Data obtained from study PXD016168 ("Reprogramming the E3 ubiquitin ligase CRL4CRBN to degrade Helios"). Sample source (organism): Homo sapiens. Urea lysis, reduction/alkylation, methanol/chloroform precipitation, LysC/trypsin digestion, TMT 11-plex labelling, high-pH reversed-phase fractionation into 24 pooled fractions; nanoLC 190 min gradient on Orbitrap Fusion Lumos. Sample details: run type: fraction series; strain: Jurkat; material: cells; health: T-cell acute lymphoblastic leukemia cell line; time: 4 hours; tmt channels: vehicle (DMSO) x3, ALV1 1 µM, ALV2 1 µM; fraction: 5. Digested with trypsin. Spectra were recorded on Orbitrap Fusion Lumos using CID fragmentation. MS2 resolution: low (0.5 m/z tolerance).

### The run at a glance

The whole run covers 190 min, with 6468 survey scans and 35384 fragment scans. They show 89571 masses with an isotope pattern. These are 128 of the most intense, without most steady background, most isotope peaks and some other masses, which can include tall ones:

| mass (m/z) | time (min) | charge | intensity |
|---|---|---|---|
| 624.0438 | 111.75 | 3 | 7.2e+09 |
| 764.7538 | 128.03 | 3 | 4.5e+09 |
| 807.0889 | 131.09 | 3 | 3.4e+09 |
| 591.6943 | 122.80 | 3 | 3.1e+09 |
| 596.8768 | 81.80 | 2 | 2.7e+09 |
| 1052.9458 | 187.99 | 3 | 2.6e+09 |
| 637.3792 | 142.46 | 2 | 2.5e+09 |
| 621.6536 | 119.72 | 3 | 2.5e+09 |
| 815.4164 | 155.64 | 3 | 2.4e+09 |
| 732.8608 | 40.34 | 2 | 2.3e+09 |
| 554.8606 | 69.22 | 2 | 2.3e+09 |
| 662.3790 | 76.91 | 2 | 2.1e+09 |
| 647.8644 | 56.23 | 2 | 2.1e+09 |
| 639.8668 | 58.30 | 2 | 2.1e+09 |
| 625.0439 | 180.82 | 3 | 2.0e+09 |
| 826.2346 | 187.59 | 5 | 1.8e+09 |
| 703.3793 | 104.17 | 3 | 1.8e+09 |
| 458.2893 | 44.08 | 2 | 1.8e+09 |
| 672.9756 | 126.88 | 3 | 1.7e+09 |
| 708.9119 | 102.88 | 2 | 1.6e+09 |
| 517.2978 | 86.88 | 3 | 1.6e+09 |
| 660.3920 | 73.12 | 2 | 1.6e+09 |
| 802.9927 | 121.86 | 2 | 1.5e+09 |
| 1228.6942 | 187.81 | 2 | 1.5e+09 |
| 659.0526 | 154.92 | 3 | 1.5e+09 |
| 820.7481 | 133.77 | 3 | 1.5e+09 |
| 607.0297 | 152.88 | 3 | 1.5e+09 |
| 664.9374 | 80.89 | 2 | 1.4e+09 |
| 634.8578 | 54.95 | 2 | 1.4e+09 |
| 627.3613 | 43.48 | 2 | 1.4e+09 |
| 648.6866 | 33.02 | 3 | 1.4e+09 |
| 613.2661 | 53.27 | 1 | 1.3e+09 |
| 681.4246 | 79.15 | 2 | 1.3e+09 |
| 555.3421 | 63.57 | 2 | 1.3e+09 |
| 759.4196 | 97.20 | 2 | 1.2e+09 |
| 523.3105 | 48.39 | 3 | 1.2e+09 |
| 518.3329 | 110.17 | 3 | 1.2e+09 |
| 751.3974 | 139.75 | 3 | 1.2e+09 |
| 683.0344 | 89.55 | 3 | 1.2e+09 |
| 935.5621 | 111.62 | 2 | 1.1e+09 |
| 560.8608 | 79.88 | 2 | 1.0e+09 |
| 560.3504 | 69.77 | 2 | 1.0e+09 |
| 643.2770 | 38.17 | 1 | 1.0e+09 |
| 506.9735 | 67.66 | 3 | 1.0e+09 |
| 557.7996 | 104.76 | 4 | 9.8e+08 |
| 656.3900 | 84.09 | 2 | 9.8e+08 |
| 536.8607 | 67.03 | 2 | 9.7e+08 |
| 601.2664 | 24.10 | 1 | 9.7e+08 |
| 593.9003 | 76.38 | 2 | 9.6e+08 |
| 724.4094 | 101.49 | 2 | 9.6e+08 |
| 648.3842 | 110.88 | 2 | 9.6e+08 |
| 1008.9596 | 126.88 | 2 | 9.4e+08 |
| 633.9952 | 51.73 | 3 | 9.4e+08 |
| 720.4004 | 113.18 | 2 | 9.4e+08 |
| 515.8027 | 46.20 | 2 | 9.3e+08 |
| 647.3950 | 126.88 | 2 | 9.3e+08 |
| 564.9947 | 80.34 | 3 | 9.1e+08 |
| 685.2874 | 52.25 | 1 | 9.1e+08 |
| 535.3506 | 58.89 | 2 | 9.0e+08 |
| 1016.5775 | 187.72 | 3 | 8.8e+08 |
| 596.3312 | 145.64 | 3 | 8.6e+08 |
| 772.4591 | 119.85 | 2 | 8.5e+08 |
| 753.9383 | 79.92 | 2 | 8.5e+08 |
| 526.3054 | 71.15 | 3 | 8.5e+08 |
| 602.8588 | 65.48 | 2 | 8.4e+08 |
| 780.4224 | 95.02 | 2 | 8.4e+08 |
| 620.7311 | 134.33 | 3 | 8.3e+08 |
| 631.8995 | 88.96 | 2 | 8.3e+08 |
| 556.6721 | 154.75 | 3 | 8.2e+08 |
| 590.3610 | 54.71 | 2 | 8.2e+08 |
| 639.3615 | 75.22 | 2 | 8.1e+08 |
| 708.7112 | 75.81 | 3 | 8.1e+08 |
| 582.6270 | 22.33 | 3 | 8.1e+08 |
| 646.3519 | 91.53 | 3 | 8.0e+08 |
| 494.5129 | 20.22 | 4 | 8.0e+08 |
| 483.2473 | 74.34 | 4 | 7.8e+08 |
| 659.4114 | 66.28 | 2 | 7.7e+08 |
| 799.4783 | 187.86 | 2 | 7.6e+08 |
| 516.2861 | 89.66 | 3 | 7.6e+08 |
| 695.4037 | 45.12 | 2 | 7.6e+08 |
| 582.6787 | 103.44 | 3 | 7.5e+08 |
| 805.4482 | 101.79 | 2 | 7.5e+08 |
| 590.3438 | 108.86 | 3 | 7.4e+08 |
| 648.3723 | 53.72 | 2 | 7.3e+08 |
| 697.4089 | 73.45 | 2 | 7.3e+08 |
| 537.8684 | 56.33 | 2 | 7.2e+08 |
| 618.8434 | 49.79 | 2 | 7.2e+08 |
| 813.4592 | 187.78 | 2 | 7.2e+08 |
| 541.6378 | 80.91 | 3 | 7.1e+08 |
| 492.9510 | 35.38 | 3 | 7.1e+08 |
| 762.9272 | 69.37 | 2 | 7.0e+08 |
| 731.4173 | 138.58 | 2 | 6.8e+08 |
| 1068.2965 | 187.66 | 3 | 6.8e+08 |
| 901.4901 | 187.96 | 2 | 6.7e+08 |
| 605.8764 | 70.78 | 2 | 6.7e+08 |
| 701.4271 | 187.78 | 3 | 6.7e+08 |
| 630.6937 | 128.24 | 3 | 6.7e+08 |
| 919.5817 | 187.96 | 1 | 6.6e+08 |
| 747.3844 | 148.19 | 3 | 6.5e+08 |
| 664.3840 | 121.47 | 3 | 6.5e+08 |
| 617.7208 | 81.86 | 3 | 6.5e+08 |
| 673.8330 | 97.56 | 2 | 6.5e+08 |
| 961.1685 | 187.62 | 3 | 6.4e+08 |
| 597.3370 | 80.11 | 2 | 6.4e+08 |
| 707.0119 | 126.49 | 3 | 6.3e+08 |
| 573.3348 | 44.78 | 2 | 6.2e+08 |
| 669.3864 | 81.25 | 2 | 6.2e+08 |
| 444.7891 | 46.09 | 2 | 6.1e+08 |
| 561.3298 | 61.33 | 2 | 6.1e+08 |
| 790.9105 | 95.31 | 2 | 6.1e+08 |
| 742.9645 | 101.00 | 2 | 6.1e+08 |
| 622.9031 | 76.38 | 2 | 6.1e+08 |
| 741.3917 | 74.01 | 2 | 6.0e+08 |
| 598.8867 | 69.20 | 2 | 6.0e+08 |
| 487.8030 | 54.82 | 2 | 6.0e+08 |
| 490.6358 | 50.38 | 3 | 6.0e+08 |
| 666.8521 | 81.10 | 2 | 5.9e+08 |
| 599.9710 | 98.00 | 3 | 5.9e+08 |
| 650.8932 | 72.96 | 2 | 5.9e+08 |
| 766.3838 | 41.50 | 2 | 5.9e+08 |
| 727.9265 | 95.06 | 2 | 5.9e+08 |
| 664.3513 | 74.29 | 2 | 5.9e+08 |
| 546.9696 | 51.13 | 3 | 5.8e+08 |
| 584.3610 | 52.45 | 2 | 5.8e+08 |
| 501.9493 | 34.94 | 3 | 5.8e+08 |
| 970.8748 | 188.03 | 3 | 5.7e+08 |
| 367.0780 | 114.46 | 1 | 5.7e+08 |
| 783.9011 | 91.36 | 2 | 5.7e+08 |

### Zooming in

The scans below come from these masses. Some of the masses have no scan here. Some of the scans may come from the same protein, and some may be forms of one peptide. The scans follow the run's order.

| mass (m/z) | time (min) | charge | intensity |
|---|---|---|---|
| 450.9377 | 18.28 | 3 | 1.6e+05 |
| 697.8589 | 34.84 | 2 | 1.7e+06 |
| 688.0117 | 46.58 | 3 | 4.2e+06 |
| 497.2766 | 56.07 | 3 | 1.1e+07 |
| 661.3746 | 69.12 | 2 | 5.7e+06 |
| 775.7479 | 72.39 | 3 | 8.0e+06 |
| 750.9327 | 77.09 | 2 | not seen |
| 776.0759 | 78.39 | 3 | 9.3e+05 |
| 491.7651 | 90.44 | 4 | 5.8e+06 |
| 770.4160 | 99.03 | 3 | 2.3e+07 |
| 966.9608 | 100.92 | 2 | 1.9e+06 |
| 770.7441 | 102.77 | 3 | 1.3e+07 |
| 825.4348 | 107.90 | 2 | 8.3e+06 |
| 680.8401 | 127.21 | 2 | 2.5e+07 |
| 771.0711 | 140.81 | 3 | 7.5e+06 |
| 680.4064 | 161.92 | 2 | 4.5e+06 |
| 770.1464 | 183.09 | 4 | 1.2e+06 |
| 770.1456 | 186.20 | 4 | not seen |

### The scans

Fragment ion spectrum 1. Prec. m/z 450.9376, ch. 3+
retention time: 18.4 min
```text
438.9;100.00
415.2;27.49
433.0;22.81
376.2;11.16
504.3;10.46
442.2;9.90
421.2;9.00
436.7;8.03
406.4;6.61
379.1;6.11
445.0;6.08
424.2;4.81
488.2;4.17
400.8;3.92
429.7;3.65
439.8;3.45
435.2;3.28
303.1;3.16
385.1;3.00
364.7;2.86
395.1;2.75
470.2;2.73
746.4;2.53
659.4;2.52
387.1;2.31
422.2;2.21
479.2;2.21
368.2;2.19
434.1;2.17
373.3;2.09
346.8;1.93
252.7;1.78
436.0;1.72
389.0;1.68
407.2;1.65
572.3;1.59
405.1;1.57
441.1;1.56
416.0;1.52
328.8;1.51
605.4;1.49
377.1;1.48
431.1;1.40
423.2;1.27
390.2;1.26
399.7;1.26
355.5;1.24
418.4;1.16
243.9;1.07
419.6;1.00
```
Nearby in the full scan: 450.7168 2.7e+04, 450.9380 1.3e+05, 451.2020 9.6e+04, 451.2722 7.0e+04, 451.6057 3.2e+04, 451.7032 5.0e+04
Peptide: (+229.16)-ATVASSTQK(+229.16)
Chance of being right: 0.65
Competing matches: none close
Source protein: Septin-9 (SEPTIN9, Q9UHD8), if the peptide is right
Peaks accounted for: [(376.2, "y1"), (377.1, "y1 M+1"), (415.2, "b7-H2O++"), (424.2, "b7++"), (488.2, "b8++"), (504.3, "y2"), (659.4, "b5"), (746.4, "b6")]

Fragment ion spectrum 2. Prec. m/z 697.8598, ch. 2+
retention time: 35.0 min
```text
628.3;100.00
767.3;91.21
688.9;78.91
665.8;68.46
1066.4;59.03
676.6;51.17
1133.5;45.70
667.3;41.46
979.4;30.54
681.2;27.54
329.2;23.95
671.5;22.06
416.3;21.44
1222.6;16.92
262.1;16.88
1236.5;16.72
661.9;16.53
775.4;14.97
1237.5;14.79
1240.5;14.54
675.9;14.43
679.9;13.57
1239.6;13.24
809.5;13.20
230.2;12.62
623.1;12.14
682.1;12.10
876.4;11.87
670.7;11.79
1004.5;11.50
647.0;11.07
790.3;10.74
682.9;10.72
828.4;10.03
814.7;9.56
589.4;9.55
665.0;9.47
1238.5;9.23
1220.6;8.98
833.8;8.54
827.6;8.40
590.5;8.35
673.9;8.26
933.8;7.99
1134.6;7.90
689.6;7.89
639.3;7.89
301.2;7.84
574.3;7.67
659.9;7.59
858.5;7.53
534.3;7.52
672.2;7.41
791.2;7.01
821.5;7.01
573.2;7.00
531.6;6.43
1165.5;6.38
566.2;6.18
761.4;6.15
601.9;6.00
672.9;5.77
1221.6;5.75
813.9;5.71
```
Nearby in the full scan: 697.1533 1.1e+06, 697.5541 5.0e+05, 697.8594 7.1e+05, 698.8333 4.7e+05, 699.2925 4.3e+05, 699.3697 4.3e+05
Peptide: (+229.16)-VSPDFTQESR
Chance of being right: 0.99
Competing matches: none close
Source protein: Methylcytosine dioxygenase TET2 (TET2, Q6N021)
Peaks accounted for: [(262.1, "y2"), (301.2, "a1"), (329.2, "b1"), (416.3, "b2"), (628.3, "b4"), (688.9, "precursor-H2O++"), (767.3, "y6"), (775.4, "b5"), (858.5, "b6-H2O"), (876.4, "b6"), (979.4, "y8"), (1004.5, "b7"), (1066.4, "y9"), (1133.5, "b8"), (1134.6, "b8 M+1"), (1220.6, "b9"), (1221.6, "b9 M+1")]

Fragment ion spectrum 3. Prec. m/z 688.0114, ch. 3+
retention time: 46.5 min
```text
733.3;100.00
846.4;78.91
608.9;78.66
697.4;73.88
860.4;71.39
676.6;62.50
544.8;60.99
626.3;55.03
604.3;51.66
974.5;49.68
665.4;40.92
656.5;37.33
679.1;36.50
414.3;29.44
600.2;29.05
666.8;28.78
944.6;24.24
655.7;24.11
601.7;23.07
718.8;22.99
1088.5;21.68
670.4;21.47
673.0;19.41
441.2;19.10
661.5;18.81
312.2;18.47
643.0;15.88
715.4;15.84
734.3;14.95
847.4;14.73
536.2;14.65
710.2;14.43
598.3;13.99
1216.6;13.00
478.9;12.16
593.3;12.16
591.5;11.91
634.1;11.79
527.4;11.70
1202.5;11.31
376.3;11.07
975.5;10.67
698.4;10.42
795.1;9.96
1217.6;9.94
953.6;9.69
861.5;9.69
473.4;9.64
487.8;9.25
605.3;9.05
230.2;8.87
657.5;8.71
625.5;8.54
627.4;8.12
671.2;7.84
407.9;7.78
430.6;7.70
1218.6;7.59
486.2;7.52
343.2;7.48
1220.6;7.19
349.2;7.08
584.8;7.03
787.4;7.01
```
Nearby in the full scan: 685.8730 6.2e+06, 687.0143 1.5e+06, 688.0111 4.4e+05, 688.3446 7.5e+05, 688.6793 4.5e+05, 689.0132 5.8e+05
Peptide: (+229.16)-LAPDAYNNQIEYEHR
Chance of being right: 0.99
Competing matches: none close
Source protein: Methylcytosine dioxygenase TET2 (TET2, Q6N021)
Peaks accounted for: [(312.2, "y2"), (343.2, "b1"), (349.2, "b5++"), (414.3, "b2"), (441.2, "y3"), (478.9, "b7-H2O++ or y7-H2O++"), (487.8, "y7++ or b7++"), (544.8, "y8++ or b8++"), (598.3, "a4"), (601.7, "y9++"), (604.3, "y4"), (605.3, "y4 M+1"), (608.9, "b9++"), (626.3, "b4"), (627.4, "b4 M+1"), (656.5, "b10-H2O++"), (665.4, "b10++"), (697.4, "b5"), (698.4, "b5 M+1"), (715.4, "y5-H2O"), (718.8, "y11++"), (733.3, "y5"), (734.3, "y5 M+1"), (846.4, "y6"), (847.4, "y6 M+1"), (860.4, "b6 or y14++"), (944.6, "b14++"), (974.5, "y7 or b7"), (1088.5, "y8 or b8"), (1202.5, "y9"), (1216.6, "b9"), (1217.6, "b9 M+1")]

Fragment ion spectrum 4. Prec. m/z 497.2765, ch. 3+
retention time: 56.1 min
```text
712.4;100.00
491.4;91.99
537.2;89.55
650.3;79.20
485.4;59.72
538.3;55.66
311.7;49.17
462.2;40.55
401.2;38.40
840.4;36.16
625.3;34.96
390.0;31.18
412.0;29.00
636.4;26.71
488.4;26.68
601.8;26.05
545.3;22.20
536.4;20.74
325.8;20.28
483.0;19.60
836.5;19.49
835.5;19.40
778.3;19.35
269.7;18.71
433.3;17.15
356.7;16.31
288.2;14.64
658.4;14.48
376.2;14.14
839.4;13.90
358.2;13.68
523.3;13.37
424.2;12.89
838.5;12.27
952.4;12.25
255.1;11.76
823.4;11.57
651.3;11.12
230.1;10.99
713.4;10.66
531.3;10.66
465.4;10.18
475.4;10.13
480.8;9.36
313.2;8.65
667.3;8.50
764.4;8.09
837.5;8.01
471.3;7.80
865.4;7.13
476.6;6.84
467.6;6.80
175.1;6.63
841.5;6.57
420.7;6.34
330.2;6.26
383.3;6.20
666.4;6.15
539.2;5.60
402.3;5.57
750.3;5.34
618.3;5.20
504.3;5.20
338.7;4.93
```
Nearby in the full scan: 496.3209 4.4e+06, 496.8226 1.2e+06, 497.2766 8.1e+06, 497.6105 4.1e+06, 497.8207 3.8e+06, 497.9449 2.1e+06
Peptide: (+229.16)-C(+57.02)FIQSSHLIR
Chance of being right: 0.99
Competing matches: none close
Source protein: Zinc finger protein 8 (ZNF8, P17098)
Peaks accounted for: [(175.1, "y1"), (288.2, "y2"), (313.2, "y5++"), (356.7, "y6++"), (383.3, "y3-H2O"), (390.0, "b1"), (401.2, "y3"), (402.3, "y3 M+1"), (420.7, "y7++"), (424.2, "b5-H2O++"), (433.3, "b5++"), (467.6, "b6-H2O++"), (491.4, "precursor-H2O+++"), (536.4, "b7-H2O++"), (537.2, "b2"), (538.3, "y4"), (539.2, "y4 M+1"), (545.3, "b7++"), (601.8, "b8++"), (625.3, "y5"), (650.3, "b3"), (651.3, "b3 M+1"), (658.4, "b9++"), (712.4, "y6"), (713.4, "y6 M+1"), (750.3, "a4"), (778.3, "b4"), (823.4, "y7-NH3"), (840.4, "y7"), (841.5, "y7 M+1"), (865.4, "b5"), (952.4, "b6")]

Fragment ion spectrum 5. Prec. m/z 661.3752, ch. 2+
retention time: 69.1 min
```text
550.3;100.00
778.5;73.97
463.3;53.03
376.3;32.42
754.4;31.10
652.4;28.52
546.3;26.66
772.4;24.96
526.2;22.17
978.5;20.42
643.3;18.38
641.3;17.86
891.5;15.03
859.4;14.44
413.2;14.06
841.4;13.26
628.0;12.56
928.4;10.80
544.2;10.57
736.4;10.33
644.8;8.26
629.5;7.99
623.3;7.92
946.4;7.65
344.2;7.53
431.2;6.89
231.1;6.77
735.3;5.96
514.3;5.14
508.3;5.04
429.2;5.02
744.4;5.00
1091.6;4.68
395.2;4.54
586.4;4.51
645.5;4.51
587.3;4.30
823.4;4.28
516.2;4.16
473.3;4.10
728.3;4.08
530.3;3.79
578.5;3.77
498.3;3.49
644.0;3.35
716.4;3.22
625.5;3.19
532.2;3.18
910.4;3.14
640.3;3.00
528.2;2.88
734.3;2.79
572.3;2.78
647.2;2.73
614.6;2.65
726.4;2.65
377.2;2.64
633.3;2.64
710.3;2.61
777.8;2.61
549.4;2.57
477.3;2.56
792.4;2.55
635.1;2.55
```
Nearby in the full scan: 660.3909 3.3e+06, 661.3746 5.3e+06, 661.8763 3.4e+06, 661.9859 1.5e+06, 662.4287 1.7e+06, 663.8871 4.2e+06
Peptide: TELSIDISSK(+229.16)
Chance of being right: 0.99
Competing matches: none close
Source protein: Septin-9 (SEPTIN9, Q9UHD8)
Peaks accounted for: [(231.1, "b2"), (344.2, "b3"), (376.3, "y1"), (377.2, "y1 M+1"), (413.2, "b4-H2O"), (431.2, "b4"), (463.3, "y2"), (526.2, "b5-H2O"), (532.2, "y3-H2O"), (544.2, "b5"), (546.3, "y8++"), (550.3, "y3"), (641.3, "b6-H2O"), (645.5, "y4-H2O"), (652.4, "precursor-H2O++"), (744.4, "a7"), (754.4, "b7-H2O"), (772.4, "b7"), (778.5, "y5"), (841.4, "b8-H2O"), (859.4, "b8"), (891.5, "y6"), (928.4, "b9-H2O"), (946.4, "b9"), (978.5, "y7"), (1091.6, "y8")]

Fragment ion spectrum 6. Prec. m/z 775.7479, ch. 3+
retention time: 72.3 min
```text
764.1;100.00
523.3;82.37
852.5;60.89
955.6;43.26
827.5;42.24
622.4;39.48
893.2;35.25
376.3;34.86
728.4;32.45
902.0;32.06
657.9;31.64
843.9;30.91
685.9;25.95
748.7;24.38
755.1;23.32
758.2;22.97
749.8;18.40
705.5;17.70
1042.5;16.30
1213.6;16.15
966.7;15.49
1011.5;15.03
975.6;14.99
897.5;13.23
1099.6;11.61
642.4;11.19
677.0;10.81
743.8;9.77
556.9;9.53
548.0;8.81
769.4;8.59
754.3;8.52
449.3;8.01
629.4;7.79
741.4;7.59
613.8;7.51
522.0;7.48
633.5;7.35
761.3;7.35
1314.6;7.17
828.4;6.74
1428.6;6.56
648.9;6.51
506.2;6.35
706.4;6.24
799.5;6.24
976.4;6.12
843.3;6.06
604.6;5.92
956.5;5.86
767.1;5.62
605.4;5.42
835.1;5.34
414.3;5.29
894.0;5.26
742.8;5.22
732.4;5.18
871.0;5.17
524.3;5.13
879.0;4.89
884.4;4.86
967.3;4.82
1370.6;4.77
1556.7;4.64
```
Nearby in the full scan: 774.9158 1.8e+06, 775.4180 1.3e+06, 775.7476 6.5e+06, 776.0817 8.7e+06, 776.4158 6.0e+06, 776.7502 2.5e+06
Peptide: (+229.16)-VNGEVVQSGNTNQM(+15.99)VFK(+229.16)
Chance of being right: 0.99
Competing matches: none close
Source protein: Oxaloacetate tautomerase FAHD2A, mitochondrial (FAHD2A, Q96GK7)
Peaks accounted for: [(376.3, "y1"), (449.3, "y5++"), (522.0, "b8++"), (523.3, "y2"), (524.3, "y2 M+1"), (556.9, "y7++"), (613.8, "y8++"), (622.4, "y3"), (629.4, "b4"), (633.5, "y9-H2O++"), (642.4, "y9++"), (648.9, "b11-H2O++"), (657.9, "b11++"), (677.0, "y10-H2O++"), (685.9, "y10++"), (728.4, "b5"), (769.4, "y4"), (827.5, "b6"), (828.4, "b6 M+1"), (843.3, "b14-H2O++"), (852.5, "b14++"), (893.2, "b15-H2O++"), (897.5, "y5"), (902.0, "b15++"), (955.6, "b7"), (956.5, "b7 M+1"), (966.7, "b16-H2O++"), (975.6, "b16++"), (1011.5, "y6"), (1042.5, "b8"), (1099.6, "b9"), (1213.6, "b10"), (1314.6, "b11"), (1370.6, "y10"), (1428.6, "b12"), (1556.7, "b13")]

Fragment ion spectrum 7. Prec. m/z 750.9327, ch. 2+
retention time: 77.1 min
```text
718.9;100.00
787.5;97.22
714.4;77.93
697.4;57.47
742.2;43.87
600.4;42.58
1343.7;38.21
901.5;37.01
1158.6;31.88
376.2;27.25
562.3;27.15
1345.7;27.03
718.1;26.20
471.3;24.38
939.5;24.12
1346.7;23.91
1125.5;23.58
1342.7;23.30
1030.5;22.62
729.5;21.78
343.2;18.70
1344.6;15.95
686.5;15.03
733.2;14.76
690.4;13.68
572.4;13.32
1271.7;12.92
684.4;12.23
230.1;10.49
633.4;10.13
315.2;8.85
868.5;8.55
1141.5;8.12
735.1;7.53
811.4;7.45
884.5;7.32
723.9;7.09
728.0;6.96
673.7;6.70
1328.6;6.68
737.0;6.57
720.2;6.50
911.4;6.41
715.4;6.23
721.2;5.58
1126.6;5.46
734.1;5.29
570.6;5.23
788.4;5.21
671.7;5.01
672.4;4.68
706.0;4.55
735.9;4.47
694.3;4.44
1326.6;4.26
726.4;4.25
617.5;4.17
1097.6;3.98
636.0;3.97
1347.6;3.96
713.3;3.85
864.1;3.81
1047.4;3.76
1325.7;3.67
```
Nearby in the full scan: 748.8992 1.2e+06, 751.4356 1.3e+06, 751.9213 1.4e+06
Peptide: (+229.16)-LQENPGAWK(+229.16)
Chance of being right: 0.99
Competing matches: none close
Source protein: Protein KRBA1 (KRBA1, A5PL33)
Peaks accounted for: [(315.2, "a1"), (343.2, "b1"), (376.2, "y1"), (471.3, "b2"), (562.3, "y2"), (572.4, "a3"), (600.4, "b3"), (633.4, "y3"), (672.4, "y4-H2O"), (690.4, "y4"), (697.4, "b4-NH3"), (714.4, "b4"), (715.4, "b4 M+1"), (742.2, "precursor-H2O++"), (787.5, "y5"), (788.4, "y5 M+1"), (811.4, "b5"), (868.5, "b6"), (884.5, "y6-NH3"), (901.5, "y6"), (911.4, "a7"), (939.5, "b7"), (1030.5, "y7"), (1097.6, "a8"), (1125.5, "b8"), (1126.6, "b8 M+1"), (1141.5, "y8-NH3"), (1158.6, "y8")]

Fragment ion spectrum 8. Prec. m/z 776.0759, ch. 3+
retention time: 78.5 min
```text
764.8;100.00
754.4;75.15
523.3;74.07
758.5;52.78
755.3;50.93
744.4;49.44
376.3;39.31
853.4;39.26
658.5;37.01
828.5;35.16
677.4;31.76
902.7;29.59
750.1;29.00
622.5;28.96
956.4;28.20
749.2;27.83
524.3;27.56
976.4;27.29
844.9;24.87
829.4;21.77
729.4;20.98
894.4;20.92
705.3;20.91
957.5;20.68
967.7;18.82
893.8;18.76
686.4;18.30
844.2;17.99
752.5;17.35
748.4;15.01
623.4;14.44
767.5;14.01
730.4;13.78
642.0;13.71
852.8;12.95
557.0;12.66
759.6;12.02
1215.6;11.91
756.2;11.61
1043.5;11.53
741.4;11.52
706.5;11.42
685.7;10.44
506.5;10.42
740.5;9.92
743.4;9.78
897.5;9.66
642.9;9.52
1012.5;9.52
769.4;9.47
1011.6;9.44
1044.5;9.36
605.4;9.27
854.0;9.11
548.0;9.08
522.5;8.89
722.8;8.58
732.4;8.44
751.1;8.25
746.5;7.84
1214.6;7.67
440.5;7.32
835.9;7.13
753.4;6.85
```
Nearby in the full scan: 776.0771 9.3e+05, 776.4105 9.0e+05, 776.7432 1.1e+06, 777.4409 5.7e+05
Against scan 6, this peptide measures about 0.98 Da heavier. Recurring here: that scan's b8++, y1, y2, y3, y4, y5, y6 and y7++.
Peptide: (+229.16)-VN(+0.98)GEVVQSGNTNQM(+15.99)VFK(+229.16)
Chance of being right: 0.90
Competing matches: none close
Source protein: Oxaloacetate tautomerase FAHD2A, mitochondrial (FAHD2A, Q96GK7)
Peaks accounted for: [(376.3, "y1"), (522.5, "b8++"), (523.3, "y2"), (524.3, "y2 M+1"), (557.0, "y7++"), (605.4, "y3-NH3 or y8-NH3++"), (622.5, "y3"), (623.4, "y3 M+1"), (658.5, "b11++"), (729.4, "b5"), (750.1, "y11++"), (752.5, "y4-NH3"), (753.4, "y4-NH3 M+1"), (769.4, "y4"), (828.5, "b6"), (829.4, "b6 M+1"), (853.4, "b14++"), (897.5, "y5"), (902.7, "b15++"), (1011.6, "y6"), (1043.5, "b8"), (1044.5, "b8 M+1"), (1214.6, "b10")]

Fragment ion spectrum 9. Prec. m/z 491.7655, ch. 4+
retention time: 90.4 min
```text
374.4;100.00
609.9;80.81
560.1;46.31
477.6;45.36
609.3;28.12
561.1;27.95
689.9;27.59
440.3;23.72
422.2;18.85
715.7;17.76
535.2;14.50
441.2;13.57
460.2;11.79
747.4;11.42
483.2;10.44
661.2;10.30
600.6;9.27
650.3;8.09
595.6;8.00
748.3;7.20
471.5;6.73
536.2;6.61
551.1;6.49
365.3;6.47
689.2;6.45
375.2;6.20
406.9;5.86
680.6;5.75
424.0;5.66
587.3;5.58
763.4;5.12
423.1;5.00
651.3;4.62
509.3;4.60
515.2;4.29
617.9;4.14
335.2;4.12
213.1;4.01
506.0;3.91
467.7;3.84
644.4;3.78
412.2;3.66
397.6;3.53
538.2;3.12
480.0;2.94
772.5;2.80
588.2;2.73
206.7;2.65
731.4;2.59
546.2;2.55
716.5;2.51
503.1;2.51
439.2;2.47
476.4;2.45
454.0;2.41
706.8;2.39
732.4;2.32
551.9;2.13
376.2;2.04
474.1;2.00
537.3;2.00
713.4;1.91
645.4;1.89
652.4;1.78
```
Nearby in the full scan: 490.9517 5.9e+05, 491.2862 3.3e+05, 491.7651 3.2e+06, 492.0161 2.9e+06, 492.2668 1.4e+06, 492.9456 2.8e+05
Peptide: (+229.16)-PIFGSLHHVPDLSC(+57.02)R
Chance of being right: 0.99
Competing matches: none close
Source protein: Serine/threonine-protein kinase Nek9 (NEK9, Q8TD19)
Peaks accounted for: [(335.2, "y2"), (374.4, "y9+++ or y6++"), (422.2, "y3"), (423.1, "y3 M+1"), (440.3, "b2"), (460.2, "y12+++"), (477.6, "b11+++"), (535.2, "y4"), (536.2, "y4 M+1"), (560.1, "b8++"), (587.3, "b3"), (588.2, "b3 M+1"), (609.3, "b9++"), (644.4, "b4"), (645.4, "b4 M+1"), (650.3, "y5"), (661.2, "y11++"), (715.7, "b11++"), (731.4, "b5"), (747.4, "y6"), (748.3, "y6 M+1")]

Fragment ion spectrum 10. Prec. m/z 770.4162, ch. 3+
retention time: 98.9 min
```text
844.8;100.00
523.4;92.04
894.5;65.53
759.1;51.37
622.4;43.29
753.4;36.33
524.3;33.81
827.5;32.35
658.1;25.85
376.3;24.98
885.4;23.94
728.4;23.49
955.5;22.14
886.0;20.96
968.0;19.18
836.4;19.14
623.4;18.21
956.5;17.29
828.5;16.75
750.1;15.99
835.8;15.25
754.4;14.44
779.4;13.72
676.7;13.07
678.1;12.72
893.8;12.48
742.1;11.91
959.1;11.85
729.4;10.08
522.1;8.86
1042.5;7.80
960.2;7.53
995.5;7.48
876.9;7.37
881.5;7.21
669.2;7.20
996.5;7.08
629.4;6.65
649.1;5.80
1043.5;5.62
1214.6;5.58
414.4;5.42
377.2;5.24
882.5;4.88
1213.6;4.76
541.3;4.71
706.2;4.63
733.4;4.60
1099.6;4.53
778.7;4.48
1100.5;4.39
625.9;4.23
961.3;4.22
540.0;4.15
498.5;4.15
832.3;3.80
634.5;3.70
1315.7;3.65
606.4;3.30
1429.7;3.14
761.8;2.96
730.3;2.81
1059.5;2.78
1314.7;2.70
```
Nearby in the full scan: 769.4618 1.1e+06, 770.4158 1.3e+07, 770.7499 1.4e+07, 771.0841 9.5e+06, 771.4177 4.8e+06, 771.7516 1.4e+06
Against scan 6, the neutral mass is about 16.00 Da lighter. Shared peaks include scan 6's b8++, b9, b10, b11, b11++, y1, y2 and y3. Moved by the same mass, divided by the ion's charge: that scan's b14++ to 844.8, b15++ to 893.8, y4 to 753.4, y5 to 881.5, y6 to 995.5.
Peptide: (+229.16)-VNGEVVQSGNTNQMVFK(+229.16)
Chance of being right: 0.99
Competing matches: none close
Source protein: Oxaloacetate tautomerase FAHD2A, mitochondrial (FAHD2A, Q96GK7)
Peaks accounted for: [(376.3, "y1"), (522.1, "b8++"), (523.4, "y2"), (524.3, "y2 M+1"), (541.3, "b9-H2O++"), (622.4, "y3"), (623.4, "y3 M+1"), (629.4, "b4"), (634.5, "y9++"), (658.1, "b11++"), (678.1, "y10++"), (728.4, "b5"), (729.4, "b5 M+1"), (742.1, "y11++"), (753.4, "y4"), (754.4, "y4 M+1"), (779.4, "b13++"), (827.5, "b6"), (828.5, "b6 M+1"), (844.8, "b14++"), (881.5, "y5"), (882.5, "y5 M+1"), (893.8, "b15++"), (955.5, "b7"), (956.5, "b7 M+1"), (995.5, "y6"), (1042.5, "b8"), (1043.5, "b8 M+1"), (1099.6, "b9"), (1213.6, "b10"), (1314.7, "b11")]

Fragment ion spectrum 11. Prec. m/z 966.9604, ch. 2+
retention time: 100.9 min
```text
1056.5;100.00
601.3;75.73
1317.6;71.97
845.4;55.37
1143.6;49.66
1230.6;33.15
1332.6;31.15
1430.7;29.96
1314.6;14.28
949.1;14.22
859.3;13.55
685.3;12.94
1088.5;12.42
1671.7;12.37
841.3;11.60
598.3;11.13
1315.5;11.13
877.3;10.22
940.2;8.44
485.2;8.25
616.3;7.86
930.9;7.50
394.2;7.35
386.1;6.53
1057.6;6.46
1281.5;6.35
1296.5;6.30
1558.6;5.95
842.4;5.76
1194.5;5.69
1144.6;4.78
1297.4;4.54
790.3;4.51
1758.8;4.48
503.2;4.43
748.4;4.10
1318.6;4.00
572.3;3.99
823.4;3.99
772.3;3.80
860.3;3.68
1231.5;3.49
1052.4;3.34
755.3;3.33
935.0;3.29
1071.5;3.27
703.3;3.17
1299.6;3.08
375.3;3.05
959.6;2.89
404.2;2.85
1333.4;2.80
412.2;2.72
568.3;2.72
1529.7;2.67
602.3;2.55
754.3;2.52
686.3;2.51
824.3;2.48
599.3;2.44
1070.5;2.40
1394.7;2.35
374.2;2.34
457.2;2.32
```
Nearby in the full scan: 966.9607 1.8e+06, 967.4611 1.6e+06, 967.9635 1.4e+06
Peptide: ENC(+57.02)VLSSSPNPFPEISR
Chance of being right: 0.99
Competing matches: none close
Source protein: Zinc finger protein 8 (ZNF8, P17098)
Peaks accounted for: [(375.3, "y3"), (386.1, "b3-H2O"), (404.2, "b3"), (485.2, "b4-H2O"), (503.2, "b4"), (572.3, "y10++"), (598.3, "b5-H2O"), (601.3, "y5"), (602.3, "y5 M+1"), (616.3, "b5"), (685.3, "b6-H2O"), (703.3, "b6"), (748.4, "y6"), (772.3, "b7-H2O"), (790.3, "b7"), (845.4, "y7"), (859.3, "b8-H2O"), (877.3, "b8"), (959.6, "y8"), (1056.5, "y9"), (1057.6, "y9 M+1"), (1070.5, "b10-H2O"), (1071.5, "b10-NH3"), (1088.5, "b10"), (1143.6, "y10"), (1144.6, "y10 M+1"), (1230.6, "y11"), (1231.5, "y11 M+1"), (1299.6, "y12-H2O"), (1314.6, "b12-H2O"), (1317.6, "y12"), (1318.6, "y12 M+1"), (1332.6, "b12"), (1333.4, "b12 M+1"), (1430.7, "y13"), (1529.7, "y14"), (1558.6, "b14"), (1671.7, "b15"), (1758.8, "b16")]

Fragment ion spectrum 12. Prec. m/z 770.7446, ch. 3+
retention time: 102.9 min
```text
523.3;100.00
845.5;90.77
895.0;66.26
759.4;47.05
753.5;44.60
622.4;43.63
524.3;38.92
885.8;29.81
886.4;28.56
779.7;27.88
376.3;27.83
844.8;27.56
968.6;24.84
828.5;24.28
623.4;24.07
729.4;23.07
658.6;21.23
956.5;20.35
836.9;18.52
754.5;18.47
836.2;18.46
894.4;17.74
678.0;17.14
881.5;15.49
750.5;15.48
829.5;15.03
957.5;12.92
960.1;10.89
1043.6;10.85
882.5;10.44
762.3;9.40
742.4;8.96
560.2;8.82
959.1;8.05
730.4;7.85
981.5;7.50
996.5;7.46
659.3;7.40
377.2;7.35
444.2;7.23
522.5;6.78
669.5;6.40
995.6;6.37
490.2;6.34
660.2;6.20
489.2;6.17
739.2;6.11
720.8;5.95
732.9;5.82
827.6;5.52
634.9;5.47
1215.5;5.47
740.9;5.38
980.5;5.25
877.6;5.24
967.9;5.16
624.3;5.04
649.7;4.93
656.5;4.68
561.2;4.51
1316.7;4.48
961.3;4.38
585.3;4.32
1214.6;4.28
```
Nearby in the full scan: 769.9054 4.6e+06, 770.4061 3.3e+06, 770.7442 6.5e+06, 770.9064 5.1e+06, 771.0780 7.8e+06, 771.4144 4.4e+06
Against scan 10, the neutral mass is about 0.99 Da heavier. Recurring here: that scan's b14++, y1, y2, y3, y4, y5, y6 and y10++.
Peptide: (+229.16)-VN(+0.98)GEVVQSGNTNQMVFK(+229.16)
Chance of being right: 0.95
Competing matches: none close
Source protein: Oxaloacetate tautomerase FAHD2A, mitochondrial (FAHD2A, Q96GK7)
Peaks accounted for: [(376.3, "y1"), (444.2, "b2"), (522.5, "b8++"), (523.3, "y2"), (524.3, "y2 M+1"), (622.4, "y3"), (658.6, "b11++"), (678.0, "y10++"), (729.4, "b5"), (730.4, "b5 M+1"), (732.9, "y11-H2O++"), (753.5, "y4"), (754.5, "y4 M+1"), (779.7, "b13++"), (828.5, "b6"), (829.5, "b6 M+1"), (844.8, "b14++"), (881.5, "y5"), (882.5, "y5 M+1"), (894.4, "b15++"), (956.5, "b7"), (957.5, "b7 M+1"), (959.1, "b16-H2O++"), (995.6, "y6"), (1043.6, "b8"), (1214.6, "b10")]

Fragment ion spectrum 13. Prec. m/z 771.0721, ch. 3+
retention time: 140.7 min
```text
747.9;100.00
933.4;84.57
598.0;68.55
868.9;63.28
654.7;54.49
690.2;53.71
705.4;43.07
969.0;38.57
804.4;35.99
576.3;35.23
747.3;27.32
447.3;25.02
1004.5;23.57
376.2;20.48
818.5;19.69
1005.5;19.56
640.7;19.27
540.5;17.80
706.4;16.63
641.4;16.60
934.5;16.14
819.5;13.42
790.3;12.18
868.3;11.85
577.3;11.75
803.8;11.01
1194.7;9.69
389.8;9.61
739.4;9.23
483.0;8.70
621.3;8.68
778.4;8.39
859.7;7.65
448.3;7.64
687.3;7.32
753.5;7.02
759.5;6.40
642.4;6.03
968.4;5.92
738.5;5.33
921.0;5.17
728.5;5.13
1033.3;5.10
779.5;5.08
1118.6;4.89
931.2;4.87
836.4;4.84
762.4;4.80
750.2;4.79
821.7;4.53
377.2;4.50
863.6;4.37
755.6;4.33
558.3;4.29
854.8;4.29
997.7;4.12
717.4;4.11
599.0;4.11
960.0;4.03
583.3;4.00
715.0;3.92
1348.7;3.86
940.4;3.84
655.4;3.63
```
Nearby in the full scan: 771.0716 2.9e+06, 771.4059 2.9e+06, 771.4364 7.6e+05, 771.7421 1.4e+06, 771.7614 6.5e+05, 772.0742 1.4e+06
Peptide: (+229.16)-NPSIHWDDIADLEEAK(+229.16)
Chance of being right: 0.99
Competing matches: none close
Source protein: Katanin p60 ATPase-containing subunit A-like 1 (KATNAL1, Q9BW62)
Peaks accounted for: [(376.2, "y1"), (377.2, "y1 M+1"), (389.8, "b5++"), (447.3, "y2"), (448.3, "y2 M+1"), (483.0, "b6++"), (540.5, "b7++"), (558.3, "y3-H2O"), (576.3, "y3"), (577.3, "y3 M+1"), (598.0, "b8++"), (654.7, "b9++"), (687.3, "y4-H2O"), (690.2, "b10++"), (705.4, "y4"), (706.4, "y4 M+1"), (738.5, "b11-H2O++"), (747.9, "b11++"), (778.4, "b5"), (779.5, "b5 M+1"), (803.8, "b12++"), (818.5, "y5"), (819.5, "y5 M+1"), (868.3, "b13++"), (933.4, "y6"), (934.5, "y6 M+1"), (968.4, "b15++"), (1004.5, "y7"), (1194.7, "b8")]

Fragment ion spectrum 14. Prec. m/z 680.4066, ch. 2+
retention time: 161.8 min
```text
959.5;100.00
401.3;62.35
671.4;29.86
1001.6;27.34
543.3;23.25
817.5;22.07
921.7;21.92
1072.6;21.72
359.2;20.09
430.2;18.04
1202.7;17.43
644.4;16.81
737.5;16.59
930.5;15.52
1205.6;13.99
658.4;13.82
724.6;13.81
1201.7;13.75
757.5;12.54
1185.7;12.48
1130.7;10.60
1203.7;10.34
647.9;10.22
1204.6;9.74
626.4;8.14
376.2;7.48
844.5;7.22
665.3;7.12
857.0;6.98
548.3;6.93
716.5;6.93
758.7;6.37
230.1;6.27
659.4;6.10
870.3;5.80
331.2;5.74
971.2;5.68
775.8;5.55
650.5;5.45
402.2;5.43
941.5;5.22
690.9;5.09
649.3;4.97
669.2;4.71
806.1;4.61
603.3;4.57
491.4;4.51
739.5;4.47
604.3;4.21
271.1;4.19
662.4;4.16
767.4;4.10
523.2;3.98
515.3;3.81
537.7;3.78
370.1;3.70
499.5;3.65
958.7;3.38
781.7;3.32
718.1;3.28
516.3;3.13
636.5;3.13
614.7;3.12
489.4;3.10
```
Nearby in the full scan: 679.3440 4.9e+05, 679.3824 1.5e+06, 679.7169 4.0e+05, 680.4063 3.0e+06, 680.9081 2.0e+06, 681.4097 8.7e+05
Peptide: (+229.16)-EAITLSDLLR
Chance of being right: 0.99
Competing matches: none close
Source protein: TATA box-binding protein-associated factor RNA polymerase I subunit B (TAF1B, Q53T94)
Peaks accounted for: [(271.1, "y2-NH3"), (331.2, "a1"), (359.2, "b1"), (401.3, "y3"), (430.2, "b2"), (515.3, "a3"), (516.3, "y4"), (543.3, "b3"), (603.3, "y5"), (626.4, "b4-H2O"), (644.4, "b4"), (671.4, "precursor-H2O++"), (716.5, "y6"), (739.5, "b5-H2O"), (757.5, "b5"), (817.5, "y7"), (844.5, "b6"), (930.5, "y8"), (941.5, "b7-H2O"), (959.5, "b7"), (1001.6, "y9"), (1072.6, "b8"), (1185.7, "b9")]

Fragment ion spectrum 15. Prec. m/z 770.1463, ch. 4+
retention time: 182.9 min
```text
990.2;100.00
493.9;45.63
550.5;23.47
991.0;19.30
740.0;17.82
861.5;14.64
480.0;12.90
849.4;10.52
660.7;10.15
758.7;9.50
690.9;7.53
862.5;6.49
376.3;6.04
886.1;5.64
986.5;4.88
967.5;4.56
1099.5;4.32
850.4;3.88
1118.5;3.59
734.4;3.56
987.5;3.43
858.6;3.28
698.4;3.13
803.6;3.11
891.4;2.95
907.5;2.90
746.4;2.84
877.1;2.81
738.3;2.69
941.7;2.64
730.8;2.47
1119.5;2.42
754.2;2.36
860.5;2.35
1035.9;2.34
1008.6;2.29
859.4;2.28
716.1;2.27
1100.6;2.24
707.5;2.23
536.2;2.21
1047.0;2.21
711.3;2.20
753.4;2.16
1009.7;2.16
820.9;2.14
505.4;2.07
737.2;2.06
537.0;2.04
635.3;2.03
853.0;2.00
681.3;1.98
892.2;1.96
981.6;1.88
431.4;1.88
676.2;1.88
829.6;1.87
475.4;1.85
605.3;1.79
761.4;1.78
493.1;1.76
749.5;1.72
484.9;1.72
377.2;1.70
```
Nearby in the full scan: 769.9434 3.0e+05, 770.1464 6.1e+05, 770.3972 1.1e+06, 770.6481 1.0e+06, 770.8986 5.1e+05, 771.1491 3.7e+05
Peptide: (+229.16)-FVEEDHIPYINAFQHFPEQMK(+229.16)
Chance of being right: 0.99
Competing matches: none close
Source protein: TATA box-binding protein-associated factor RNA polymerase I subunit B (TAF1B, Q53T94)
Peaks accounted for: [(376.3, "y1"), (493.9, "b6++"), (550.5, "b7++"), (635.3, "y3"), (660.7, "y14+++"), (734.4, "b4"), (740.0, "b16+++"), (849.4, "b5"), (850.4, "b5 M+1"), (861.5, "y5"), (862.5, "y5 M+1"), (986.5, "b6"), (987.5, "b6 M+1"), (990.2, "y14++"), (1008.6, "y6"), (1099.5, "b7"), (1100.6, "b7 M+1")]

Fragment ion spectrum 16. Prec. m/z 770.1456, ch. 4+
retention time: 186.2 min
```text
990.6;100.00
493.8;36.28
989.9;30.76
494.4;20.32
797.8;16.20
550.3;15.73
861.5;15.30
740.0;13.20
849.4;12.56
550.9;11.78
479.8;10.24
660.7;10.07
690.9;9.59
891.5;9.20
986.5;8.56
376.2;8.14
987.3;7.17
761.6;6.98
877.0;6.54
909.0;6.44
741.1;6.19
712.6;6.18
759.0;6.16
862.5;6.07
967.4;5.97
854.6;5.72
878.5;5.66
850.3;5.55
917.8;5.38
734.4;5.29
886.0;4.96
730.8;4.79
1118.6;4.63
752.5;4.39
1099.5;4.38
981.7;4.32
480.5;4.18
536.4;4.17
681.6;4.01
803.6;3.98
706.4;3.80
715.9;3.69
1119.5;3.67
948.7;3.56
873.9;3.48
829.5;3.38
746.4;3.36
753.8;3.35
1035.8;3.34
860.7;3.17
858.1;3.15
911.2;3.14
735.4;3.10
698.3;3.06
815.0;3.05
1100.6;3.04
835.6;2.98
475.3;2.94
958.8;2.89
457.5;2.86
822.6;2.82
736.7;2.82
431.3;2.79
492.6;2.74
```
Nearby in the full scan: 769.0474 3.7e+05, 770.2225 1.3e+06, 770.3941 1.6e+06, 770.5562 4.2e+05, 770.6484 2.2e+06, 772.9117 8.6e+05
The same precursor as scan 15, but 3 min later. Recurring here: scan 15's b6++, b7, b7++, b16+++, y1, y5, y14++ and y14+++.
Peptide: (+229.16)-FVEEDHIPYINAFQHFPEQMK(+229.16)
Chance of being right: 0.99
Competing matches: none close
Source protein: TATA box-binding protein-associated factor RNA polymerase I subunit B (TAF1B, Q53T94)
Peaks accounted for: [(376.2, "y1"), (493.8, "b6++"), (550.3, "b7++"), (660.7, "y14+++"), (690.9, "b15+++"), (734.4, "b4"), (735.4, "b4 M+1"), (740.0, "b16+++"), (829.5, "b12++"), (849.4, "b5"), (850.3, "b5 M+1"), (861.5, "y5"), (862.5, "y5 M+1"), (986.5, "b6"), (989.9, "y14++"), (1099.5, "b7"), (1100.6, "b7 M+1")]

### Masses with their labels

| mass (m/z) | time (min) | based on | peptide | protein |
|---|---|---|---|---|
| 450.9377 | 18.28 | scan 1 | (+229.16)-ATVASSTQK(+229.16) (uncertain) | SEPTIN9, if the peptide is right |
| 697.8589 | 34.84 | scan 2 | (+229.16)-VSPDFTQESR | TET2 |
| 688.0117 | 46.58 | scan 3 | (+229.16)-LAPDAYNNQIEYEHR | TET2 |
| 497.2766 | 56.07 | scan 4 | (+229.16)-C(+57.02)FIQSSHLIR | ZNF8 |
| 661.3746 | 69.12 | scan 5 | TELSIDISSK(+229.16) | SEPTIN9 |
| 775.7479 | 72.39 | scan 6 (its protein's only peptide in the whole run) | (+229.16)-VNGEVVQSGNTNQM(+15.99)VFK(+229.16) | FAHD2A (rests on one peptide) |
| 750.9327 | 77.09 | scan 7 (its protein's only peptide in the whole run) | (+229.16)-LQENPGAWK(+229.16) | KRBA1 (rests on one peptide) |
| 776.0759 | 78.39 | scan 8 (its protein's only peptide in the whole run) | (+229.16)-VN(+0.98)GEVVQSGNTNQM(+15.99)VFK(+229.16) | FAHD2A (rests on one peptide) |
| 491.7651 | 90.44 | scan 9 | (+229.16)-PIFGSLHHVPDLSC(+57.02)R | NEK9 |
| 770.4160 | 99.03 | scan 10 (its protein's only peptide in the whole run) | (+229.16)-VNGEVVQSGNTNQMVFK(+229.16) | FAHD2A (rests on one peptide) |
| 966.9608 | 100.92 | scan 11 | ENC(+57.02)VLSSSPNPFPEISR | ZNF8 |
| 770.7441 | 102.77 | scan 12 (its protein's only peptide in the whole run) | (+229.16)-VN(+0.98)GEVVQSGNTNQMVFK(+229.16) | FAHD2A (rests on one peptide) |
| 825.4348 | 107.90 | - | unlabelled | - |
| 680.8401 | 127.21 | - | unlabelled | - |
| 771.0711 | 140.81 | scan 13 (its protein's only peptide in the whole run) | (+229.16)-NPSIHWDDIADLEEAK(+229.16) | KATNAL1 (rests on one peptide) |
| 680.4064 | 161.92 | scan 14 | (+229.16)-EAITLSDLLR | TAF1B |
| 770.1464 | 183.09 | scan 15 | (+229.16)-FVEEDHIPYINAFQHFPEQMK(+229.16) | TAF1B |
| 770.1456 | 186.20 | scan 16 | (+229.16)-FVEEDHIPYINAFQHFPEQMK(+229.16) | TAF1B |

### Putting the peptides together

- Scans 2 and 3: 2 peptides of Methylcytosine dioxygenase TET2 (TET2, Q6N021). These scans cover residues 74-83 and 1340-1354 of its 2002 residues.
- Scans 4 and 11: 2 peptides of Zinc finger protein 8 (ZNF8, P17098). These scans cover residues 180-196 and 475-484 of its 575 residues.
- Scans 14, 15 and 16: 2 peptides of TATA box-binding protein-associated factor RNA polymerase I subunit B (TAF1B, Q53T94). These scans cover residues 227-257 of its 588 residues.